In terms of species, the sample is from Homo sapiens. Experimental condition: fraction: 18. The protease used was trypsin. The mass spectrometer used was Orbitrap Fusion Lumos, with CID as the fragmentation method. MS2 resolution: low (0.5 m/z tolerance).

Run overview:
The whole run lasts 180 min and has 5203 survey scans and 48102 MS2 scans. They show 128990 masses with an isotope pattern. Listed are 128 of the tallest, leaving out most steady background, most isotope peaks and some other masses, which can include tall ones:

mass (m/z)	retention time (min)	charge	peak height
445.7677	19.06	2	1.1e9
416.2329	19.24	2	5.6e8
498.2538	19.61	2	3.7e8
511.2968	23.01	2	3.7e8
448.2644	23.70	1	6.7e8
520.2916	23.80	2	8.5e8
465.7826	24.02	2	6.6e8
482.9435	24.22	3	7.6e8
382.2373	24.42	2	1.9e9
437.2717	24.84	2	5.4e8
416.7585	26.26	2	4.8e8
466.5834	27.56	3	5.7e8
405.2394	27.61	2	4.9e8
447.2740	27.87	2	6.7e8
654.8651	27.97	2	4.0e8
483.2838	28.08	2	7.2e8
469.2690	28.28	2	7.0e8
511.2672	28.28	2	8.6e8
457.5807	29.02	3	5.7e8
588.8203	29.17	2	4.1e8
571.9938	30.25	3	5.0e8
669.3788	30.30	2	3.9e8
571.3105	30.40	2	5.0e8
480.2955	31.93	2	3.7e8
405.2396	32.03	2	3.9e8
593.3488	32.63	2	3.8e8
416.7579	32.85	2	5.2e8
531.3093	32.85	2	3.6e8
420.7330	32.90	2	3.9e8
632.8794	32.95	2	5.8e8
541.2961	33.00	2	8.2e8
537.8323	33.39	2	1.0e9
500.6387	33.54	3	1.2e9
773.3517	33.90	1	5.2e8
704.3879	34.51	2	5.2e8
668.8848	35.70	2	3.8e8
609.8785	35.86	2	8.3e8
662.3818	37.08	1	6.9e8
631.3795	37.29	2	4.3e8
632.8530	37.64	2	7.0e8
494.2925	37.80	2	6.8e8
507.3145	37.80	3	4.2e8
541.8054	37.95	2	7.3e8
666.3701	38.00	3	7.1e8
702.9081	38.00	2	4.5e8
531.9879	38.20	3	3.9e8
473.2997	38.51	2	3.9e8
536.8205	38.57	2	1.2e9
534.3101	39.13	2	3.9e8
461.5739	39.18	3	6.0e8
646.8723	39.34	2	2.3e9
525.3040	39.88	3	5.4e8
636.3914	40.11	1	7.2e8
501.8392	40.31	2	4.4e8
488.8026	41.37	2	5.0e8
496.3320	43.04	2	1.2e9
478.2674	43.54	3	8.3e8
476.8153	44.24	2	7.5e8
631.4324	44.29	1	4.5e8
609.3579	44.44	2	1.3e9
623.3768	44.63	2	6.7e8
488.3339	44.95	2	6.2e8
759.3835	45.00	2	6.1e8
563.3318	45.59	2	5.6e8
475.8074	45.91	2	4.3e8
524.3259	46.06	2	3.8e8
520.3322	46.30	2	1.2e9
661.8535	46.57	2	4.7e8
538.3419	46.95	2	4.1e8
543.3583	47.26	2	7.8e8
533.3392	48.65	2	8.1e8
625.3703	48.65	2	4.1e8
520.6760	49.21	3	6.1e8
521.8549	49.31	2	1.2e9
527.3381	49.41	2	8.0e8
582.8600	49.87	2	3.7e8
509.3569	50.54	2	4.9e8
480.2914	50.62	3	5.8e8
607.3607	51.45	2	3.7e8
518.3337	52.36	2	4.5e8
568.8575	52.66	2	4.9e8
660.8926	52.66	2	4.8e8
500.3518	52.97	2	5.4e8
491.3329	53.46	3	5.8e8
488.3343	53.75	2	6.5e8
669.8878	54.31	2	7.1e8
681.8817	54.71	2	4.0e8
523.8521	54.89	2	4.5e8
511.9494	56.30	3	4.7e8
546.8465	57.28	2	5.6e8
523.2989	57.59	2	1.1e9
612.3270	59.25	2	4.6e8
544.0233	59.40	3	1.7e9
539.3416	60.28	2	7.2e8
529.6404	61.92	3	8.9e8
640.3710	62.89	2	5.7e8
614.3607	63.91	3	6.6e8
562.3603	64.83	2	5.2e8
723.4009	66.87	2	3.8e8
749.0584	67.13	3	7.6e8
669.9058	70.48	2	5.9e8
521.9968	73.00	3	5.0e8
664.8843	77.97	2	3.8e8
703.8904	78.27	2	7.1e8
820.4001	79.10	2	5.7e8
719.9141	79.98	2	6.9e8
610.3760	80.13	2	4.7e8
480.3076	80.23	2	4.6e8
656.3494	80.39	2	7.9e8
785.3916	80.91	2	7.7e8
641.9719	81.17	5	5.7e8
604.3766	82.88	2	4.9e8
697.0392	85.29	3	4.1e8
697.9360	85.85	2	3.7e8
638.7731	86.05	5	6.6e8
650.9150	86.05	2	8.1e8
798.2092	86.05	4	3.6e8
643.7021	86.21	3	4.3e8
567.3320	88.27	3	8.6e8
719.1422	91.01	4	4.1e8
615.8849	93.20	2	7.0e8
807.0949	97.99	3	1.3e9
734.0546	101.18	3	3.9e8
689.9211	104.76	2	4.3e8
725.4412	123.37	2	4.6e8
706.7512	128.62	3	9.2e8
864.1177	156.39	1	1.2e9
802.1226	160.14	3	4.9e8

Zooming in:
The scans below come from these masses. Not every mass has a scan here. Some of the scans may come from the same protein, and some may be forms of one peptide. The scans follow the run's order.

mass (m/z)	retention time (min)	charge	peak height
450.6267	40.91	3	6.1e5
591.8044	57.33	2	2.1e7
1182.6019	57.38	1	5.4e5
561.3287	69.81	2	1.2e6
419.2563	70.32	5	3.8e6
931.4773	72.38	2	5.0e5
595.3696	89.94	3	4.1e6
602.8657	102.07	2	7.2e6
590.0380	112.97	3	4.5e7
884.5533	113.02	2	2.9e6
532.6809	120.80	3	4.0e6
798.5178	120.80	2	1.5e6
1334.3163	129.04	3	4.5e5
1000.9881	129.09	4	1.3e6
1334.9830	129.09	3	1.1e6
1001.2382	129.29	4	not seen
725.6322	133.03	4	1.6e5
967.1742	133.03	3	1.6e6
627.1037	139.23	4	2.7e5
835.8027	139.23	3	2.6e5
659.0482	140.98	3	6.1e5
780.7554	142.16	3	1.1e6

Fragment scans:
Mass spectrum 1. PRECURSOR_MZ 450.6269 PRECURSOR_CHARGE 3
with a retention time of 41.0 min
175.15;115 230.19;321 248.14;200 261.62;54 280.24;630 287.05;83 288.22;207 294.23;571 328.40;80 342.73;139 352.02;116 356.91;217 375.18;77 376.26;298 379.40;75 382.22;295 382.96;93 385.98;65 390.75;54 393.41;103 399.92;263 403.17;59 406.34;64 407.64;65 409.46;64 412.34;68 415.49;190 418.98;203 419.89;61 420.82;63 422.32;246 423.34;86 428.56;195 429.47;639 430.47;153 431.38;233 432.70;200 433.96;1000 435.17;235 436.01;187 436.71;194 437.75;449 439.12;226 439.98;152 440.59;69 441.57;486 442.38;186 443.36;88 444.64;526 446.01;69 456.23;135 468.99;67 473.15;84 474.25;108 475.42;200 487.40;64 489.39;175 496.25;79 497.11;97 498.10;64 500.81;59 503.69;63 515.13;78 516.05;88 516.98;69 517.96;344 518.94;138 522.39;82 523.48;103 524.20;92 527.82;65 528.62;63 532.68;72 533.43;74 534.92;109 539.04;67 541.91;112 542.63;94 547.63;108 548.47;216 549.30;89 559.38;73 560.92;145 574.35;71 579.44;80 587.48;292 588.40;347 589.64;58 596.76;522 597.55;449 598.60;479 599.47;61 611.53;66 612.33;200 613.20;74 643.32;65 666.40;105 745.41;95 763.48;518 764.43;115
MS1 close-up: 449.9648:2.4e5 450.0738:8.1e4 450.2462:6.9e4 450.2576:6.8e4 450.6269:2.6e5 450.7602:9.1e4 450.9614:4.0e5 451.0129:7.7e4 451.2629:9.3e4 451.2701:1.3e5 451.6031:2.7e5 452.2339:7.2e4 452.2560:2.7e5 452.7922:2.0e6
Ion assignments: y1 +R at 175.15, y4 +PPS at 456.23, y6 +PL at 666.40, y7 +P at 763.48, y7^2 at 382.22, b1 +[+229.1629]-K[+229.1629] at 587.48, b1^2 at 294.23, b7^2 at 588.40, precursor-H2O^3 at 444.64, y7 13C at 764.43
Peptide call: [+229.1629]-K[+229.1629]PPLPPSR
Conf.: very likely
Alternative assignments: none
Protein: NHS-like protein 1 (NHSL1, Q5SYE7)

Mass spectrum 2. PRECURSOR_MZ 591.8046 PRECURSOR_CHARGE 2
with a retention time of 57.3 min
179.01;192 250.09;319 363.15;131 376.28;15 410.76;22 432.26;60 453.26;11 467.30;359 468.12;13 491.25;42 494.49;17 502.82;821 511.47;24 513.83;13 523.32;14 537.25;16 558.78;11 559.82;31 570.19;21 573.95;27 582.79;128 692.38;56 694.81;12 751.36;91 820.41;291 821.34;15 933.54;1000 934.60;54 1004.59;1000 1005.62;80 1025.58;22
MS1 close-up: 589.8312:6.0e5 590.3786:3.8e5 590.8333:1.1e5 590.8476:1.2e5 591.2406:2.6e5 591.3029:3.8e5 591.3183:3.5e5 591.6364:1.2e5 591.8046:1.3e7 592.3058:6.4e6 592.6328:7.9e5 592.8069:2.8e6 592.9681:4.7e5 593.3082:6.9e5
Ion assignments: y1 +C[+57.0215] at 179.01, y2 +A at 250.09, y3 +I at 363.15, y4 +Q at 491.25, y6 +PY at 751.36, b2 +[+229.1629]-TT at 432.26, b4 +PY at 692.38, b5 +Q at 820.41, b6 +I at 933.54, b7 +A at 1004.59, b3-H2O at 511.47, precursor-H2O^2 at 582.79, b5 13C at 821.34, b6 13C at 934.60, b7 13C at 1005.62
Peptide call: [+229.1629]-TTPYQIAC[+57.0215]
Conf.: near certain
Alternative assignments: none
Protein: Threonine--tRNA ligase 1, cytoplasmic (TARS1, P26639)

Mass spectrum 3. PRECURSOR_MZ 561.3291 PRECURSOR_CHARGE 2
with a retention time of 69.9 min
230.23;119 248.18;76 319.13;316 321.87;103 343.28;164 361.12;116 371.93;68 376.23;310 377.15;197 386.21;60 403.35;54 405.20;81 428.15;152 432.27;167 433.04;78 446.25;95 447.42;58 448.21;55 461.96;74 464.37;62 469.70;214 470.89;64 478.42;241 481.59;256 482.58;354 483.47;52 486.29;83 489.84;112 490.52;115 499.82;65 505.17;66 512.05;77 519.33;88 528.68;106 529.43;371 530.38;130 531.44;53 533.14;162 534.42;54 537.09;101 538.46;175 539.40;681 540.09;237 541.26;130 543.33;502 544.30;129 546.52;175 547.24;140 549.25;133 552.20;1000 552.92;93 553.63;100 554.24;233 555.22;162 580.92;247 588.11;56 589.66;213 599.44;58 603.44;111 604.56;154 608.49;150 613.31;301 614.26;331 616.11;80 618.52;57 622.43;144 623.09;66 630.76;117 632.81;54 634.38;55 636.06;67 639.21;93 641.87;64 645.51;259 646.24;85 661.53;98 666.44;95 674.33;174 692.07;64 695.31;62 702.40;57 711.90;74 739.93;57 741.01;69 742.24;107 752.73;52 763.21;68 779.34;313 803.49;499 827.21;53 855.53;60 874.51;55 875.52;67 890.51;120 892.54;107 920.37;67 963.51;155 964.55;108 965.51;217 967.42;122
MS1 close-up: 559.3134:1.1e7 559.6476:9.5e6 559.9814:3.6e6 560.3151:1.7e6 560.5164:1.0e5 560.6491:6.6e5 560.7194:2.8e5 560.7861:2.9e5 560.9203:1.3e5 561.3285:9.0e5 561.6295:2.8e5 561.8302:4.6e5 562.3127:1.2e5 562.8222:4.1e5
Ion assignments: y3 +SGR at 319.13, y5 +AE at 519.33, y7 +FL at 779.34, b1 +[+229.1629]-I at 343.28, b3 +FL at 603.44, b4 +A at 674.33, b5 +E at 803.49, b6 +S at 890.51, precursor-H2O^2 at 552.20
Peptide call: [+229.1629]-IFLAESGR
Conf.: near certain
Alternative assignments: none
Protein: Mitoguardin 1 (MIGA1, Q8NAN2)

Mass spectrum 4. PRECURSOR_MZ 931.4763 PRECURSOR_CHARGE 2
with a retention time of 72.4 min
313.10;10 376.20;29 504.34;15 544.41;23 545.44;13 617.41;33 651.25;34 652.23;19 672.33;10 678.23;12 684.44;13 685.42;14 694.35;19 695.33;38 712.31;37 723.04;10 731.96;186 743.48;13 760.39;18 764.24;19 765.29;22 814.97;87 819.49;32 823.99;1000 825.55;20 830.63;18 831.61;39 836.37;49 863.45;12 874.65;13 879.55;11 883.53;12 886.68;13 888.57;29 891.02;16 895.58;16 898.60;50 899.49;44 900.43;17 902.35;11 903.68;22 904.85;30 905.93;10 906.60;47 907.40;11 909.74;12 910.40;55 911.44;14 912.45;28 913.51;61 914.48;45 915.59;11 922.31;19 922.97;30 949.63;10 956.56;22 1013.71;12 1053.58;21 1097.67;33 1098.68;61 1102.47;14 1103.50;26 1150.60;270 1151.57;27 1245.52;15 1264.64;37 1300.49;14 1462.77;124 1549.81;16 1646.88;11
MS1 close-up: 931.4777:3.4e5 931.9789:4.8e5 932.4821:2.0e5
Ion assignments: y1 +K[+229.1629] at 376.20, y2 +Q at 504.34, y3 +L at 617.41, y5 +SD at 819.49, y6 +S at 906.60, y7 +F at 1053.58, y8 +P at 1150.60, y9 +N at 1264.64, y11 +PT at 1462.77, y11^2 at 731.96, y13^2 +PS at 823.99, b7 at 712.31, b9 +PF at 956.56, b12 +SSD at 1245.52, y6-H2O at 888.57, y13-H2O^2 at 814.97, b7-NH3 at 695.33, y6 13C at 907.40, y8 13C at 1151.57
Peptide call: TNPSPTNPFSSDLQK[+229.1629]
Conf.: near certain
Alternative assignments: none
Protein: Protein numb homolog (NUMB, P49757)

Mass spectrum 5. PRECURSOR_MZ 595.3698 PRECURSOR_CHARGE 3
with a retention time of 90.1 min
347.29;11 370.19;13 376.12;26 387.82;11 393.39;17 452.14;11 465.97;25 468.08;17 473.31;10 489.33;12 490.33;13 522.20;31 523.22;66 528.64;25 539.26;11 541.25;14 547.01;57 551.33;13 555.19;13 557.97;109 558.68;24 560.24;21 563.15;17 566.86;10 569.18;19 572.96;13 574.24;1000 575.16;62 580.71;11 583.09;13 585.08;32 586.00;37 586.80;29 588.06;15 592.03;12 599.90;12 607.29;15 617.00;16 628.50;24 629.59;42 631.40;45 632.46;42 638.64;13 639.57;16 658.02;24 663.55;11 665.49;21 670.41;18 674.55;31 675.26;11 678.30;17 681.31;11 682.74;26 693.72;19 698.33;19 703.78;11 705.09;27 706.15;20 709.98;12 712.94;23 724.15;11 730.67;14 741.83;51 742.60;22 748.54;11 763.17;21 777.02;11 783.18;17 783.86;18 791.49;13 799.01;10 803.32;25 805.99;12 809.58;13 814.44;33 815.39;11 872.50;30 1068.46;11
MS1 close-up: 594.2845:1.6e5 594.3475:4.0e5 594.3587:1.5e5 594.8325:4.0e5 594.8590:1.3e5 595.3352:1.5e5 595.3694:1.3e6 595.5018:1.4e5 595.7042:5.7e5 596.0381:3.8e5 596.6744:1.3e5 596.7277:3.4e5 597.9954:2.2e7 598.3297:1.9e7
Ion assignments: y1 +K[+229.1629] at 376.12, y2 +F at 523.22, b4^2 at 465.97, b5^2 +L at 522.20, b6^2 +A at 557.97, b7^2 +M[+15.9949] at 631.40, b8^2 +F at 705.09
Peptide call: [+229.1629]-K[+229.1629]ETLLAM[+15.9949]FK[+229.1629]
Conf.: very likely
Alternative assignments: none
Protein: Threonine--tRNA ligase 1, cytoplasmic (TARS1, P26639)

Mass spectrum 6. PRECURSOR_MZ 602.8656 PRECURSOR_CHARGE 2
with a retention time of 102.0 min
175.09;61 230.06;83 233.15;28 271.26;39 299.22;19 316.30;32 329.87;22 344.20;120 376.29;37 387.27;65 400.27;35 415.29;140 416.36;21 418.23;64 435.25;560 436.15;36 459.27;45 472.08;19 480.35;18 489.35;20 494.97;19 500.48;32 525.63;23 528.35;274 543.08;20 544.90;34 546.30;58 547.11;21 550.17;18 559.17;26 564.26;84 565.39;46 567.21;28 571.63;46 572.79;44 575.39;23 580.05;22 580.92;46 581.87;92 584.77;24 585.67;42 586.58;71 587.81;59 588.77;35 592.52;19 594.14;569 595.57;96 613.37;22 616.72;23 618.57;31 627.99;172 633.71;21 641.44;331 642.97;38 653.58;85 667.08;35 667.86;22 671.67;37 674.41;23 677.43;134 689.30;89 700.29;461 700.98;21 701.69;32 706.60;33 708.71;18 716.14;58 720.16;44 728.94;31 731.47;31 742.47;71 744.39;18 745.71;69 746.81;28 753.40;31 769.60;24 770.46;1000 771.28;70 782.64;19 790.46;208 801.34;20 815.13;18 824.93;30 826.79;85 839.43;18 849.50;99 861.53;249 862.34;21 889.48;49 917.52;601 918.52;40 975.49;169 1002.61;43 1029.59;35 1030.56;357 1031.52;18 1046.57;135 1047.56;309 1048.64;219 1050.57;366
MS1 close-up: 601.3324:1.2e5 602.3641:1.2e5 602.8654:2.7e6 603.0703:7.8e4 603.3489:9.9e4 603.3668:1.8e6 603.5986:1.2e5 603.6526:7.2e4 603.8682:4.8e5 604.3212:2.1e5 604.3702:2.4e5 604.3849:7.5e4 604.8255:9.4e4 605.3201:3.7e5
Ion assignments: y1 +R at 175.09, y3 +FI at 435.25, y4 +E at 564.26, y5 +I at 677.43, y6 +L at 790.46, y7 +A at 861.53, b1 +[+229.1629]-N at 344.20, b2 +A at 415.29, b3 +L at 528.35, b4 +I at 641.44, b5 +E at 770.46, b6 +F at 917.52, b7 +I at 1030.56, y2-NH3 at 271.26, y3-NH3 at 418.23, y4-H2O at 546.30, b5-NH3 at 753.40, a1 at 316.30, a2 at 387.27, a5 at 742.47, a7 at 1002.61, precursor-H2O^2 at 594.14, b2 13C at 416.36, y3 13C at 436.15, y4-H2O 13C at 547.11, b5 13C at 771.28, y7 13C at 862.34, b6 13C at 918.52, b7 13C at 1031.52
Peptide call: [+229.1629]-NALIEFIR
Conf.: near certain
Alternative assignments: none
Protein: Threonine--tRNA ligase 1, cytoplasmic (TARS1, P26639)

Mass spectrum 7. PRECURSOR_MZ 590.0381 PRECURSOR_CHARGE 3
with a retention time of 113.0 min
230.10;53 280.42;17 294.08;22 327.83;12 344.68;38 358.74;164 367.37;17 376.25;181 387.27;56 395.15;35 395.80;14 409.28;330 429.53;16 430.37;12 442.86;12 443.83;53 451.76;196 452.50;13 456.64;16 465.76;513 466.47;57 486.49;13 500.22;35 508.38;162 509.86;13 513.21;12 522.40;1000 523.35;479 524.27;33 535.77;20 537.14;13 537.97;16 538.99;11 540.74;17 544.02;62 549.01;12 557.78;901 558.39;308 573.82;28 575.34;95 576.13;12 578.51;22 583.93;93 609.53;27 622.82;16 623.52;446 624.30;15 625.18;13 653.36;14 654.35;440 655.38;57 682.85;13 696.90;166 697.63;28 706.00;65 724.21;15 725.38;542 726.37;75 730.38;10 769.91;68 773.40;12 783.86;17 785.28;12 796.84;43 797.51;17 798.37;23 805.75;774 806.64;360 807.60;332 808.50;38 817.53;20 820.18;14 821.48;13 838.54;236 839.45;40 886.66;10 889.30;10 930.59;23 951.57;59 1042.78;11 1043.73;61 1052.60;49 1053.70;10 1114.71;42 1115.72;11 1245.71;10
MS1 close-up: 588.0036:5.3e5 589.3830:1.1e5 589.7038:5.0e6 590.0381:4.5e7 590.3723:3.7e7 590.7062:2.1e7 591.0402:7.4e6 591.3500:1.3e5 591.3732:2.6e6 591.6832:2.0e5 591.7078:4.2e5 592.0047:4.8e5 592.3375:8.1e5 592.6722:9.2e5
Relative to scan 5, the neutral mass is about 16.00 Da lighter. Recurring here: scan 5's b4^2, b5^2, b6^2, y1 and y2. Moved by the same mass, divided by the ion's charge: scan 5's b7^2 to 623.52, b8^2 to 696.90.
Ion assignments: y1 +K[+229.1629] at 376.25, y2 +F at 523.35, y3 +M at 654.35, y4 +A at 725.38, y5 +L at 838.54, y6 +L at 951.57, y7 +T at 1052.60, b2^2 +[+229.1629]-K[+229.1629]E at 358.74, b3 +T at 817.53, b3^2 at 409.28, b4 +L at 930.59, b4^2 at 465.76, b5 +L at 1043.73, b5^2 at 522.40, b6 +A at 1114.71, b6^2 at 557.78, b7^2 +M at 623.52, b8^2 +F at 696.90, precursor-H2O^3 at 583.93, y2 13C at 524.27, y3 13C at 655.38, y4 13C at 726.37, y5 13C at 839.45, y7 13C at 1053.70, b6 13C at 1115.72
Peptide call: [+229.1629]-K[+229.1629]ETLLAMFK[+229.1629]
Conf.: near certain
Alternative assignments: none
Protein: Threonine--tRNA ligase 1, cytoplasmic (TARS1, P26639)

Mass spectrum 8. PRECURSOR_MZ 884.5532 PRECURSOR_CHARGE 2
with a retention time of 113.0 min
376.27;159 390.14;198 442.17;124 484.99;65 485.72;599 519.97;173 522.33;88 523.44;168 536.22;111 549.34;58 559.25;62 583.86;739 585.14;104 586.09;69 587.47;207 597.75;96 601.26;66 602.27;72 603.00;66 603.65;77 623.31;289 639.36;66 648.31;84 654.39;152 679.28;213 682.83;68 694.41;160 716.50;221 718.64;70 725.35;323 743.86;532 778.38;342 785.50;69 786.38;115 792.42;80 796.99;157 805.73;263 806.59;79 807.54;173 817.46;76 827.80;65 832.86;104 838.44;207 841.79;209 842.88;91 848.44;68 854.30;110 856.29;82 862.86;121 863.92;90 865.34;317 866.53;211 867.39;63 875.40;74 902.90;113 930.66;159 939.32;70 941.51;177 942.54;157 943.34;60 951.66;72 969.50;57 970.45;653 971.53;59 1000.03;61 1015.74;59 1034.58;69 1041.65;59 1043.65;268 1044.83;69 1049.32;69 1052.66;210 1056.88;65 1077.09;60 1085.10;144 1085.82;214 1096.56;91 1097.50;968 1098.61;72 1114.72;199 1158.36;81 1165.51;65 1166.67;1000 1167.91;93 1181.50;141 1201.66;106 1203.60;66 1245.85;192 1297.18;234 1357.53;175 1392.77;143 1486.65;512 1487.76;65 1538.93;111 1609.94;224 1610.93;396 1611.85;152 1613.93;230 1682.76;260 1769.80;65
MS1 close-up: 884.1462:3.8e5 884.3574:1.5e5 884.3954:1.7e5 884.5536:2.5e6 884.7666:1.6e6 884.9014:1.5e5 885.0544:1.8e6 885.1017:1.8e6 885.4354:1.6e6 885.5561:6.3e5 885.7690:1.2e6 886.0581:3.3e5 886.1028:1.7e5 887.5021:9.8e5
Same neutral mass as scan 7, in a different charge state and at about the same time. The peaks in common include that scan's b7^2, y1, y2, y3, y4, y5, y6 and y7.
Ion assignments: y1 +K[+229.1629] at 376.27, y2 +F at 523.44, y3 +M at 654.39, y4 +A at 725.35, y5 +L at 838.44, y6 +L at 951.66, y7 +T at 1052.66, y8 +E at 1181.50, b1 +[+229.1629]-K[+229.1629] at 587.47, b2 +E at 716.50, b3 +T at 817.46, b4 +L at 930.66, b5 +L at 1043.65, b5^2 at 522.33, b6 +A at 1114.72, b7 +M at 1245.85, b7^2 at 623.31, b8 +F at 1392.77, y7-H2O at 1034.58, a1 at 559.25, a5 at 1015.74, b5 13C at 1044.83
Peptide call: [+229.1629]-K[+229.1629]ETLLAMFK[+229.1629]
Conf.: near certain
Alternative assignments: none
Protein: Threonine--tRNA ligase 1, cytoplasmic (TARS1, P26639)

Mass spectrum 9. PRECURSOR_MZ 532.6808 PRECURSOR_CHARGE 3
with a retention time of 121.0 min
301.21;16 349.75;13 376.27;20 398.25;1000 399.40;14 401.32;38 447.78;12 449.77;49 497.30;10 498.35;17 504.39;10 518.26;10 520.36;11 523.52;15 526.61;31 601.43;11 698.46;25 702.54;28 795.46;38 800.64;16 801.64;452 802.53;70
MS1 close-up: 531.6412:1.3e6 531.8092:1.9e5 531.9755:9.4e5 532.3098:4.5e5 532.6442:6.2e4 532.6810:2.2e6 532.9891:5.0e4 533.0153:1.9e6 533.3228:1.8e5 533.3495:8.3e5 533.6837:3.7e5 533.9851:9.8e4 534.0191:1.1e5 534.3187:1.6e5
Ion assignments: y1 +K[+229.1629] at 376.27, y4 +PPQ at 698.46, y5 +P at 795.46, y5^2 at 398.25, b4 at 702.54, b5 +V at 801.64, b5^2 at 401.32, b6^2 +P at 449.77, b5 13C at 802.53
Peptide call: [+229.1629]-LFLVVPPPQK[+229.1629]
Conf.: near certain
Alternative assignments: none
Protein: NHS-like protein 1 (NHSL1, Q5SYE7)

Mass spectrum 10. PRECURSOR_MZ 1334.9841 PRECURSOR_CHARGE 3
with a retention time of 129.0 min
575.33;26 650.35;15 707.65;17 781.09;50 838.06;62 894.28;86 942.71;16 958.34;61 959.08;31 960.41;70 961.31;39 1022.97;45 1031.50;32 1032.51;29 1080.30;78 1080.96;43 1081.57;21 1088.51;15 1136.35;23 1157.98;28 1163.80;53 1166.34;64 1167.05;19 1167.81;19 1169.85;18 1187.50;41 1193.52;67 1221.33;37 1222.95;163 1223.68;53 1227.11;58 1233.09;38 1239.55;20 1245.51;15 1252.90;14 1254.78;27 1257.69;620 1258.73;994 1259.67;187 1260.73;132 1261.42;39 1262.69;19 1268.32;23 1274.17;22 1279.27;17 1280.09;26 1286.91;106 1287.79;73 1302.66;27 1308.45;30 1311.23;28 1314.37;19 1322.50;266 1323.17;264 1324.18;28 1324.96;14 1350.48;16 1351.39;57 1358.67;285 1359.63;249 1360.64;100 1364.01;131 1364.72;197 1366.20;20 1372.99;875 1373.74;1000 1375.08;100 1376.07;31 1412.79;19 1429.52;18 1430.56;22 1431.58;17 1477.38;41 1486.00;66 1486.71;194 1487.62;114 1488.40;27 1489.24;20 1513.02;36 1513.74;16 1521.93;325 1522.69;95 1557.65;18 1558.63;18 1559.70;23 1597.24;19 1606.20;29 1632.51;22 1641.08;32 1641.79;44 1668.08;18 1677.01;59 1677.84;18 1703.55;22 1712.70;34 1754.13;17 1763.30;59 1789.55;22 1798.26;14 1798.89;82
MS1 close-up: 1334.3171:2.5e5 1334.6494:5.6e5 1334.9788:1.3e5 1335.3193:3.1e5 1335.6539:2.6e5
Ion assignments: y11 at 960.41, y12 +A at 1031.50, y14 +PE at 1257.69, y15 +T at 1358.67, y17 +GA at 1486.71, b3 +[+229.1629]-DDD at 575.33, b10^2 at 838.06, b11^2 +L at 894.28, b17^2 at 1222.95, b18^2 +A at 1258.73, b19^2 +G at 1286.91, b20^2 +A at 1322.50, b21^2 +T at 1372.99, b24^2 +PEA at 1521.93, b28^2 at 1677.01, y14-H2O at 1239.55, y11 13C at 961.31, y15 13C at 1359.63, y17 13C at 1487.62
Peptide call: [+229.1629]-DDDFGK[+229.1629]YN[+0.9840]FLLQEDGDLAGATPEAPAAAATATTGE selected as M+1
Conf.: very likely
Alternative assignments: [+229.1629]-DDDFGK[+229.1629]YNFLLQ[+0.9840]EDGDLAGATPEAPAAAATATTGE selected as M+1 [long shot]
Protein: Zinc finger CCCH domain-containing protein 7B (ZC3H7B, Q9UGR2)

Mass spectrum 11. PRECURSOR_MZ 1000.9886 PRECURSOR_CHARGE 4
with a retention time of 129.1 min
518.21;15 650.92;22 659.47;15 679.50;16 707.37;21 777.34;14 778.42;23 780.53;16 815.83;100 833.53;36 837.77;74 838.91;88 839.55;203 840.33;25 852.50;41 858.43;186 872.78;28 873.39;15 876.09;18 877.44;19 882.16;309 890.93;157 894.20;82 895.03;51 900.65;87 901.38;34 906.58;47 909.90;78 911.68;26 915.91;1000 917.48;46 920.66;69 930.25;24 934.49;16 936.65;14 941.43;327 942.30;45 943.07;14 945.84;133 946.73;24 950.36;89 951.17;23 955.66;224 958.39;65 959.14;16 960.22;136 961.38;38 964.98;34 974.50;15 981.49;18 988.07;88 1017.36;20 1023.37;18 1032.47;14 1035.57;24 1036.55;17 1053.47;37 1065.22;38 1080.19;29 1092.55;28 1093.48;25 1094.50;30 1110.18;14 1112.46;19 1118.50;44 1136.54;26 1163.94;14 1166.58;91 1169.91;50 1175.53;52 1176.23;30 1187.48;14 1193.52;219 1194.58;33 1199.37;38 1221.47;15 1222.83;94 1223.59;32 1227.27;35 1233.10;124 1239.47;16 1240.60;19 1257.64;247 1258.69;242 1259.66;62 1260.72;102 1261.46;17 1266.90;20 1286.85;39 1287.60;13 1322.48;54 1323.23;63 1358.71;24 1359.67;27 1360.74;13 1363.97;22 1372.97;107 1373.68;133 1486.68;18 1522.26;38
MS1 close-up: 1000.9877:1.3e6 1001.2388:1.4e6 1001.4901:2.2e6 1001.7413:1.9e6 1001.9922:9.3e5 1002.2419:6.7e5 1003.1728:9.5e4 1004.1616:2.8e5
Ion assignments: y11 at 960.22, y14 +PEA at 1257.64, y15 +T at 1358.71, b6 at 1136.54, b11^2 at 894.20, b17^2 at 1222.83, b19^2 +AG at 1286.85, b21^2 +AT at 1372.97, b6-H2O at 1118.50, y11 13C at 961.38, y14 13C at 1258.69
Peptide call: [+229.1629]-DDDFGK[+229.1629]YNFLLQEDGDLAGATPEAPAAAATATTGE
Conf.: very likely
Alternative assignments: none
Protein: Zinc finger CCCH domain-containing protein 7B (ZC3H7B, Q9UGR2)

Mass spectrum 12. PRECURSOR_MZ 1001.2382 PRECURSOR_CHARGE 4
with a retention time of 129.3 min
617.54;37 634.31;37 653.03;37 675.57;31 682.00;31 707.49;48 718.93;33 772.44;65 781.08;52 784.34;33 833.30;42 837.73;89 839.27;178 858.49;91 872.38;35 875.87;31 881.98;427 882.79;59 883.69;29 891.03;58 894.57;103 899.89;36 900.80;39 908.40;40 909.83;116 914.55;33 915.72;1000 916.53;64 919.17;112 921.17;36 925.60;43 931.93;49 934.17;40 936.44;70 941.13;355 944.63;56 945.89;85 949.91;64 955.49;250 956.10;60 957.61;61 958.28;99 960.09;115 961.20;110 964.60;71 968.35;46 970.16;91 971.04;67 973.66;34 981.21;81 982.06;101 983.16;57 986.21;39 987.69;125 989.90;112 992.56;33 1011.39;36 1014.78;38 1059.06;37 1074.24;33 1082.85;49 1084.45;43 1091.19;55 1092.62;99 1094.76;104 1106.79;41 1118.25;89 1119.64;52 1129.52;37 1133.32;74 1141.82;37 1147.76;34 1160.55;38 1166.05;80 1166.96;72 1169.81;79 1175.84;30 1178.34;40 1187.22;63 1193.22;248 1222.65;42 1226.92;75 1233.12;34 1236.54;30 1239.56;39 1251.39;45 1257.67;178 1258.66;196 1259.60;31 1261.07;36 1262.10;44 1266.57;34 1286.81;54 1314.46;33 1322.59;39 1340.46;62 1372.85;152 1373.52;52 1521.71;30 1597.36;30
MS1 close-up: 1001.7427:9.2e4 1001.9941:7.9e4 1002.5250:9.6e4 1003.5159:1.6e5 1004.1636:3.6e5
Ion assignments: y13 at 1160.55, y14 +P at 1257.67, b10^2 at 837.73, b12^2 +LQ at 958.28, b16^2 at 1166.05, b21^2 at 1372.85
Peptide call: [+229.1629]-DDDFGK[+229.1629]YNFLLQEDGDLAGATPEAPAAAATATTGE selected as M+1
Conf.: likely
Alternative assignments: none
Protein: Zinc finger CCCH domain-containing protein 7B (ZC3H7B, Q9UGR2), if the peptide is right

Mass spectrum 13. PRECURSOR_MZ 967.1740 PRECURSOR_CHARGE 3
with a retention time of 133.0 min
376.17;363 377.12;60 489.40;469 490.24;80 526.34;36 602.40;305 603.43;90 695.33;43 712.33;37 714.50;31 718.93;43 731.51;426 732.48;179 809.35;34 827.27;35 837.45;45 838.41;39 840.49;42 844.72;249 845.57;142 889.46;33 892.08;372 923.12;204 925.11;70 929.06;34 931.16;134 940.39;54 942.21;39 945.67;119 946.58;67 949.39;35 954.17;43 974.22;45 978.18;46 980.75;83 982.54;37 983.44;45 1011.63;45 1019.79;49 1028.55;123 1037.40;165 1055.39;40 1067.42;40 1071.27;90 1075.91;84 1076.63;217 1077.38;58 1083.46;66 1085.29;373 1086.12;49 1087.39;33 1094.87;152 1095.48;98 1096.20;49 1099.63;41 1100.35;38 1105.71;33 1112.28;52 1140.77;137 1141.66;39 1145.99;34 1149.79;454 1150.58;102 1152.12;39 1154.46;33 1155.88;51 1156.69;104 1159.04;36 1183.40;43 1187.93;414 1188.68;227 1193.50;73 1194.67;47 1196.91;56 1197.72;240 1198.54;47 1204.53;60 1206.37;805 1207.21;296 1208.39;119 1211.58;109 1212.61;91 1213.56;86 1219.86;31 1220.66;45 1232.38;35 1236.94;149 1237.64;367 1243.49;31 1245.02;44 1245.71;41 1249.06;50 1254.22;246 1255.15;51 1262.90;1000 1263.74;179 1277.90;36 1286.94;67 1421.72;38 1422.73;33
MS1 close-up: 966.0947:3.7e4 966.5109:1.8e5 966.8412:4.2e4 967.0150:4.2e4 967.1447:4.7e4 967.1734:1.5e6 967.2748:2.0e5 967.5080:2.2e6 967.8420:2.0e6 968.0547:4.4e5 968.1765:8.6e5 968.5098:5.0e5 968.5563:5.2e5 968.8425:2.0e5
Ion assignments: y1 +K[+229.1629] at 376.17, y2 +L at 489.40, y3 +L at 602.40, y4 +E at 731.51, y5 +L at 844.72, y6 +T at 945.67, y7 +C[+57.0215] at 1105.71, y8 +D at 1220.66, y13^2 at 923.12, y14^2 +D at 980.75, y16^2 +DL at 1094.87, y17^2 +W at 1187.93, y18^2 +V at 1237.64, y19^2 +V at 1286.94, b5 at 526.34, b6 +W at 712.33, b8 +DL at 940.39, b9 +D at 1055.39, b10 +R at 1211.58, b12 +PL at 1421.72, b14^2 +EE at 840.49, b18^2 at 1085.29, b19^2 +E at 1149.79, b20^2 +L at 1206.37, b21^2 +L at 1262.90, b6-NH3 at 695.33, b19-H2O^2 at 1140.77, y15^2 or b9-H2O at 1037.40, y1 13C at 377.12, y2 13C at 490.24, y3 13C at 603.43, y4 13C at 732.48, y5 13C at 845.57, y6 13C at 946.58, b10 13C at 1212.61, b12 13C at 1422.73
Peptide call: VNNVVWDLDRPLEEDC[+57.0215]TLELLK[+229.1629]
Conf.: near certain
Alternative assignments: none
Protein: Threonine--tRNA ligase 1, cytoplasmic (TARS1, P26639)

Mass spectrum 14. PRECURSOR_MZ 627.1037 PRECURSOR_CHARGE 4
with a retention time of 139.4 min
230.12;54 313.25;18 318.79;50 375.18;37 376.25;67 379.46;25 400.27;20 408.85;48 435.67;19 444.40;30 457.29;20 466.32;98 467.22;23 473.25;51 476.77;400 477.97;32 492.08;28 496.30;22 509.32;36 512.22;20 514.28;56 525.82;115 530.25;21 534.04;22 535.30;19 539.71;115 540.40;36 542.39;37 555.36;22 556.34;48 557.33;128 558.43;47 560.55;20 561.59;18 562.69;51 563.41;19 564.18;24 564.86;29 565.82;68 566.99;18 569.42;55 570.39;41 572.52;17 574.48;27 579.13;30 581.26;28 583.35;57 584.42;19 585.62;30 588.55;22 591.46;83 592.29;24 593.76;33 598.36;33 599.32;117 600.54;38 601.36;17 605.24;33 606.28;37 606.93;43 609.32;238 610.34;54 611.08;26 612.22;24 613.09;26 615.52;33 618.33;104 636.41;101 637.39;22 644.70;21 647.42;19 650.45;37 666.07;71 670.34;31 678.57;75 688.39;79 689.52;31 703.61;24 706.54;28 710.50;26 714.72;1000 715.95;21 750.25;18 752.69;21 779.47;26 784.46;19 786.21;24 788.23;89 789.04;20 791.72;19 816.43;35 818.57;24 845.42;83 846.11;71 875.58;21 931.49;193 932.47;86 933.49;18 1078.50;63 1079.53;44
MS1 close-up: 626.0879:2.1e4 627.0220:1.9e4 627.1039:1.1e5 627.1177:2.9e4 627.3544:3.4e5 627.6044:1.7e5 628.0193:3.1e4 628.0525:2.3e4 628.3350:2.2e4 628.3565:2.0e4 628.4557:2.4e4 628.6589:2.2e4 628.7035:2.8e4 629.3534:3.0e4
Ion assignments: y1 +K[+229.1629] at 376.25, y2 +P at 473.25, y10^2 at 714.72, y10^3 at 476.77, y11^2 +F at 788.23, y11^3 at 525.82, y12^2 +D at 845.42, b3 +[+229.1629]-DVI at 557.33, b5 +MQ at 816.43, b6 +D at 931.49, b6^2 at 466.32, b7 +F at 1078.50, b7^2 at 539.71, b4-H2O at 670.34, b3 13C at 558.43, b6 13C at 932.47, b7 13C at 1079.53
Peptide call: [+229.1629]-DVIMQDFPAEIFLQRPK[+229.1629]
Conf.: near certain
Alternative assignments: none
Protein: Rotatin (RTTN, Q86VV8)

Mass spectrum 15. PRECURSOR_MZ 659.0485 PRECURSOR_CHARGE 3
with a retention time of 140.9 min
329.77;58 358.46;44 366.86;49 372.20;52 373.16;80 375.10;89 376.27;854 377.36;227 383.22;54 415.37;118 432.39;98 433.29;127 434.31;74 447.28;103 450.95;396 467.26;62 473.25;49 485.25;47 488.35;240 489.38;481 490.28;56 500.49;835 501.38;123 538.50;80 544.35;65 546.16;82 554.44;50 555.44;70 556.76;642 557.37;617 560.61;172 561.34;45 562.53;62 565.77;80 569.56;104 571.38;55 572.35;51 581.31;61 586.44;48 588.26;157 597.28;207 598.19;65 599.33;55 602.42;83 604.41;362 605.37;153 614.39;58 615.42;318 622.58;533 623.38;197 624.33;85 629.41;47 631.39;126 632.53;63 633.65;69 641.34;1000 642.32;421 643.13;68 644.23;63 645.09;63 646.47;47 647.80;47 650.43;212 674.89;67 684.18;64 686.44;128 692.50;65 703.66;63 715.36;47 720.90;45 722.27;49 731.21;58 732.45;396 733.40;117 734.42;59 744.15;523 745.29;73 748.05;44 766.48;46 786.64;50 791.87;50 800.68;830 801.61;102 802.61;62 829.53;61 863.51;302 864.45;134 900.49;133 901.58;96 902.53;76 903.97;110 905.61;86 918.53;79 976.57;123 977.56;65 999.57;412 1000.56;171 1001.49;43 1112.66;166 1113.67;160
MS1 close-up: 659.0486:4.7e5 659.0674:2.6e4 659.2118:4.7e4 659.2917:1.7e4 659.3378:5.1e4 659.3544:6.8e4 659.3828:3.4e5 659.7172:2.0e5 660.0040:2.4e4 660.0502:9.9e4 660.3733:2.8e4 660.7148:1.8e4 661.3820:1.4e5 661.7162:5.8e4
Ion assignments: y1 +K[+229.1629] at 376.27, y2 +I at 489.38, y3 +D at 604.41, y4 +Q at 732.45, y5 +M at 863.51, y5^2 at 432.39, y6 +I at 976.57, y7^2 +V at 538.50, b4 at 588.26, b6 +QL at 829.53, b7 +A at 900.49, b7^2 at 450.95, b8 +V at 999.57, b8^2 at 500.49, b9 +I at 1112.66, b9^2 at 556.76, b10^2 +M at 622.58, b11^2 +Q at 686.44, b12^2 +D at 744.15, b13^2 +I at 800.68, y1 13C at 377.36, y2 13C at 490.28, y3 13C at 605.37, y4 13C at 733.40, y5 13C at 864.45, b7 13C at 901.58, y6 13C at 977.56, b8 13C at 1000.56
Peptide call: [+229.1629]-SAAEQLAVIMQDIK[+229.1629]
Conf.: near certain
Alternative assignments: none
Protein: Rotatin (RTTN, Q86VV8)

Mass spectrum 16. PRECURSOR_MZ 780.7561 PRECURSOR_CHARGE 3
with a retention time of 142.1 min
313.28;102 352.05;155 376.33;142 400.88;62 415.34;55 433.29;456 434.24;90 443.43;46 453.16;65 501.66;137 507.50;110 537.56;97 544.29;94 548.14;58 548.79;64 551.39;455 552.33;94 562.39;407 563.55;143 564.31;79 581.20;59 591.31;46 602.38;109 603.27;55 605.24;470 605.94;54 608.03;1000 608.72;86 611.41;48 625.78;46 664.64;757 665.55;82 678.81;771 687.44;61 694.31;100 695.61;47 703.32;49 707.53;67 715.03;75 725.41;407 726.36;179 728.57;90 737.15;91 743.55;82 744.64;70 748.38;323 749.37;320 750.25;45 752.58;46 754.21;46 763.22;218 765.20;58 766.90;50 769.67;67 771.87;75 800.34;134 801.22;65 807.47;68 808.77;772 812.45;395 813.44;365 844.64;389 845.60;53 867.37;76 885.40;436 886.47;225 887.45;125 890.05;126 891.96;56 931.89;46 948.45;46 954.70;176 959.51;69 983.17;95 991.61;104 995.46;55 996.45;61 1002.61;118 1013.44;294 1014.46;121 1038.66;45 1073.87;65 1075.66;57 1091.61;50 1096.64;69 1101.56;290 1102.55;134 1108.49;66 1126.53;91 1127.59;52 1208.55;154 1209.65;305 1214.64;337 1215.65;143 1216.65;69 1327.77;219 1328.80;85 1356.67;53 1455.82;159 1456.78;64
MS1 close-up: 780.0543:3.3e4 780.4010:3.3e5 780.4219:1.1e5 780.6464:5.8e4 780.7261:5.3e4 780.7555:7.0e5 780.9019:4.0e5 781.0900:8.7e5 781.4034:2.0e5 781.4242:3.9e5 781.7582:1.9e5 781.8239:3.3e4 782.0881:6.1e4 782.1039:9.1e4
Ion assignments: y1 +K[+229.1629] at 376.33, y2 +G at 433.29, y3 +E at 562.39, y4 +Y at 725.41, y5 +C[+57.0215] at 885.40, y6 +Q at 1013.44, y6^2 at 507.50, y7 +L at 1126.53, b4 at 687.44, b5 +L at 800.34, b7 +SD at 1002.61, b8 +V at 1101.56, b8^2 at 551.39, b9 +I at 1214.64, b9^2 at 608.03, b10 +L at 1327.77, b10^2 at 664.64, b11 +Q at 1455.82, b11^2 at 728.57, b12^2 +C[+57.0215] at 808.77, b13^2 +Y at 890.05, b14^2 +E at 954.70, b15^2 +G at 983.17, y2-H2O at 415.34, y3-H2O at 544.29, y5-H2O at 867.37, y6-H2O at 995.46, y6-NH3 at 996.45, y7-H2O at 1108.49, y2 13C at 434.24, y3 13C at 563.55, y4 13C at 726.36, b5 13C at 801.22, y5 13C at 886.47, y6 13C at 1014.46, b8 13C at 1102.55, y7 13C at 1127.59, b9 13C at 1215.65, b10 13C at 1328.80, b11 13C at 1456.78
Peptide call: [+229.1629]-SLEQLSDVILQC[+57.0215]YEGK[+229.1629]
Conf.: near certain
Alternative assignments: none
Protein: Rotatin (RTTN, Q86VV8)

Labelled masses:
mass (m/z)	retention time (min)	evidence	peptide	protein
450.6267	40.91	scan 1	[+229.1629]-K[+229.1629]PPLPPSR	NHSL1
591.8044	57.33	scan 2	[+229.1629]-TTPYQIAC[+57.0215]	TARS1
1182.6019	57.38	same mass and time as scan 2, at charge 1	[+229.1629]-TTPYQIAC[+57.0215]	TARS1
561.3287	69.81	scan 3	[+229.1629]-IFLAESGR	MIGA1
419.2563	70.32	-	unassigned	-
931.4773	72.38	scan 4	TNPSPTNPFSSDLQK[+229.1629]	NUMB
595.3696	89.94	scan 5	[+229.1629]-K[+229.1629]ETLLAM[+15.9949]FK[+229.1629]	TARS1
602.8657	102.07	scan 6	[+229.1629]-NALIEFIR	TARS1
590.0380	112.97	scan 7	[+229.1629]-K[+229.1629]ETLLAMFK[+229.1629]	TARS1
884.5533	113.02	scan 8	[+229.1629]-K[+229.1629]ETLLAMFK[+229.1629]	TARS1
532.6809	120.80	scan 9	[+229.1629]-LFLVVPPPQK[+229.1629]	NHSL1
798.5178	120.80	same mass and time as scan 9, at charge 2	[+229.1629]-LFLVVPPPQK[+229.1629]	NHSL1
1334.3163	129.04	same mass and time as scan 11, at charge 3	[+229.1629]-DDDFGK[+229.1629]YNFLLQEDGDLAGATPEAPAAAATATTGE	ZC3H7B
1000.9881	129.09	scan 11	[+229.1629]-DDDFGK[+229.1629]YNFLLQEDGDLAGATPEAPAAAATATTGE	ZC3H7B
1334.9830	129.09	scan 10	[+229.1629]-DDDFGK[+229.1629]YN[+0.9840]FLLQEDGDLAGATPEAPAAAATATTGE selected as M+1	ZC3H7B
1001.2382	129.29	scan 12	[+229.1629]-DDDFGK[+229.1629]YNFLLQEDGDLAGATPEAPAAAATATTGE selected as M+1 (uncertain)	ZC3H7B, if the peptide is right
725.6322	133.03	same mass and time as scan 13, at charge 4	VNNVVWDLDRPLEEDC[+57.0215]TLELLK[+229.1629]	TARS1
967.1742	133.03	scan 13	VNNVVWDLDRPLEEDC[+57.0215]TLELLK[+229.1629]	TARS1
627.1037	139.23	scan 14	[+229.1629]-DVIMQDFPAEIFLQRPK[+229.1629]	RTTN
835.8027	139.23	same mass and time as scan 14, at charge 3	[+229.1629]-DVIMQDFPAEIFLQRPK[+229.1629]	RTTN
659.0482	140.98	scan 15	[+229.1629]-SAAEQLAVIMQDIK[+229.1629]	RTTN
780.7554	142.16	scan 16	[+229.1629]-SLEQLSDVILQC[+57.0215]YEGK[+229.1629]	RTTN

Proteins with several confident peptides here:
- Scans 1 and 9: 2 peptides of NHS-like protein 1 (NHSL1, Q5SYE7). These scans cover residues 674-681 and 1205-1214 of its 1610 residues.
- Scans 2, 5, 6, 7, 8 and 13: 4 peptides of Threonine--tRNA ligase 1, cytoplasmic (TARS1, P26639). These scans cover residues 100-107, 122-143, 223-231 and 354-361 of its 723 residues.
- Scans 14, 15 and 16: 3 peptides of Rotatin (RTTN, Q86VV8). These scans cover residues 212-228, 850-863 and 1837-1852 of its 2226 residues.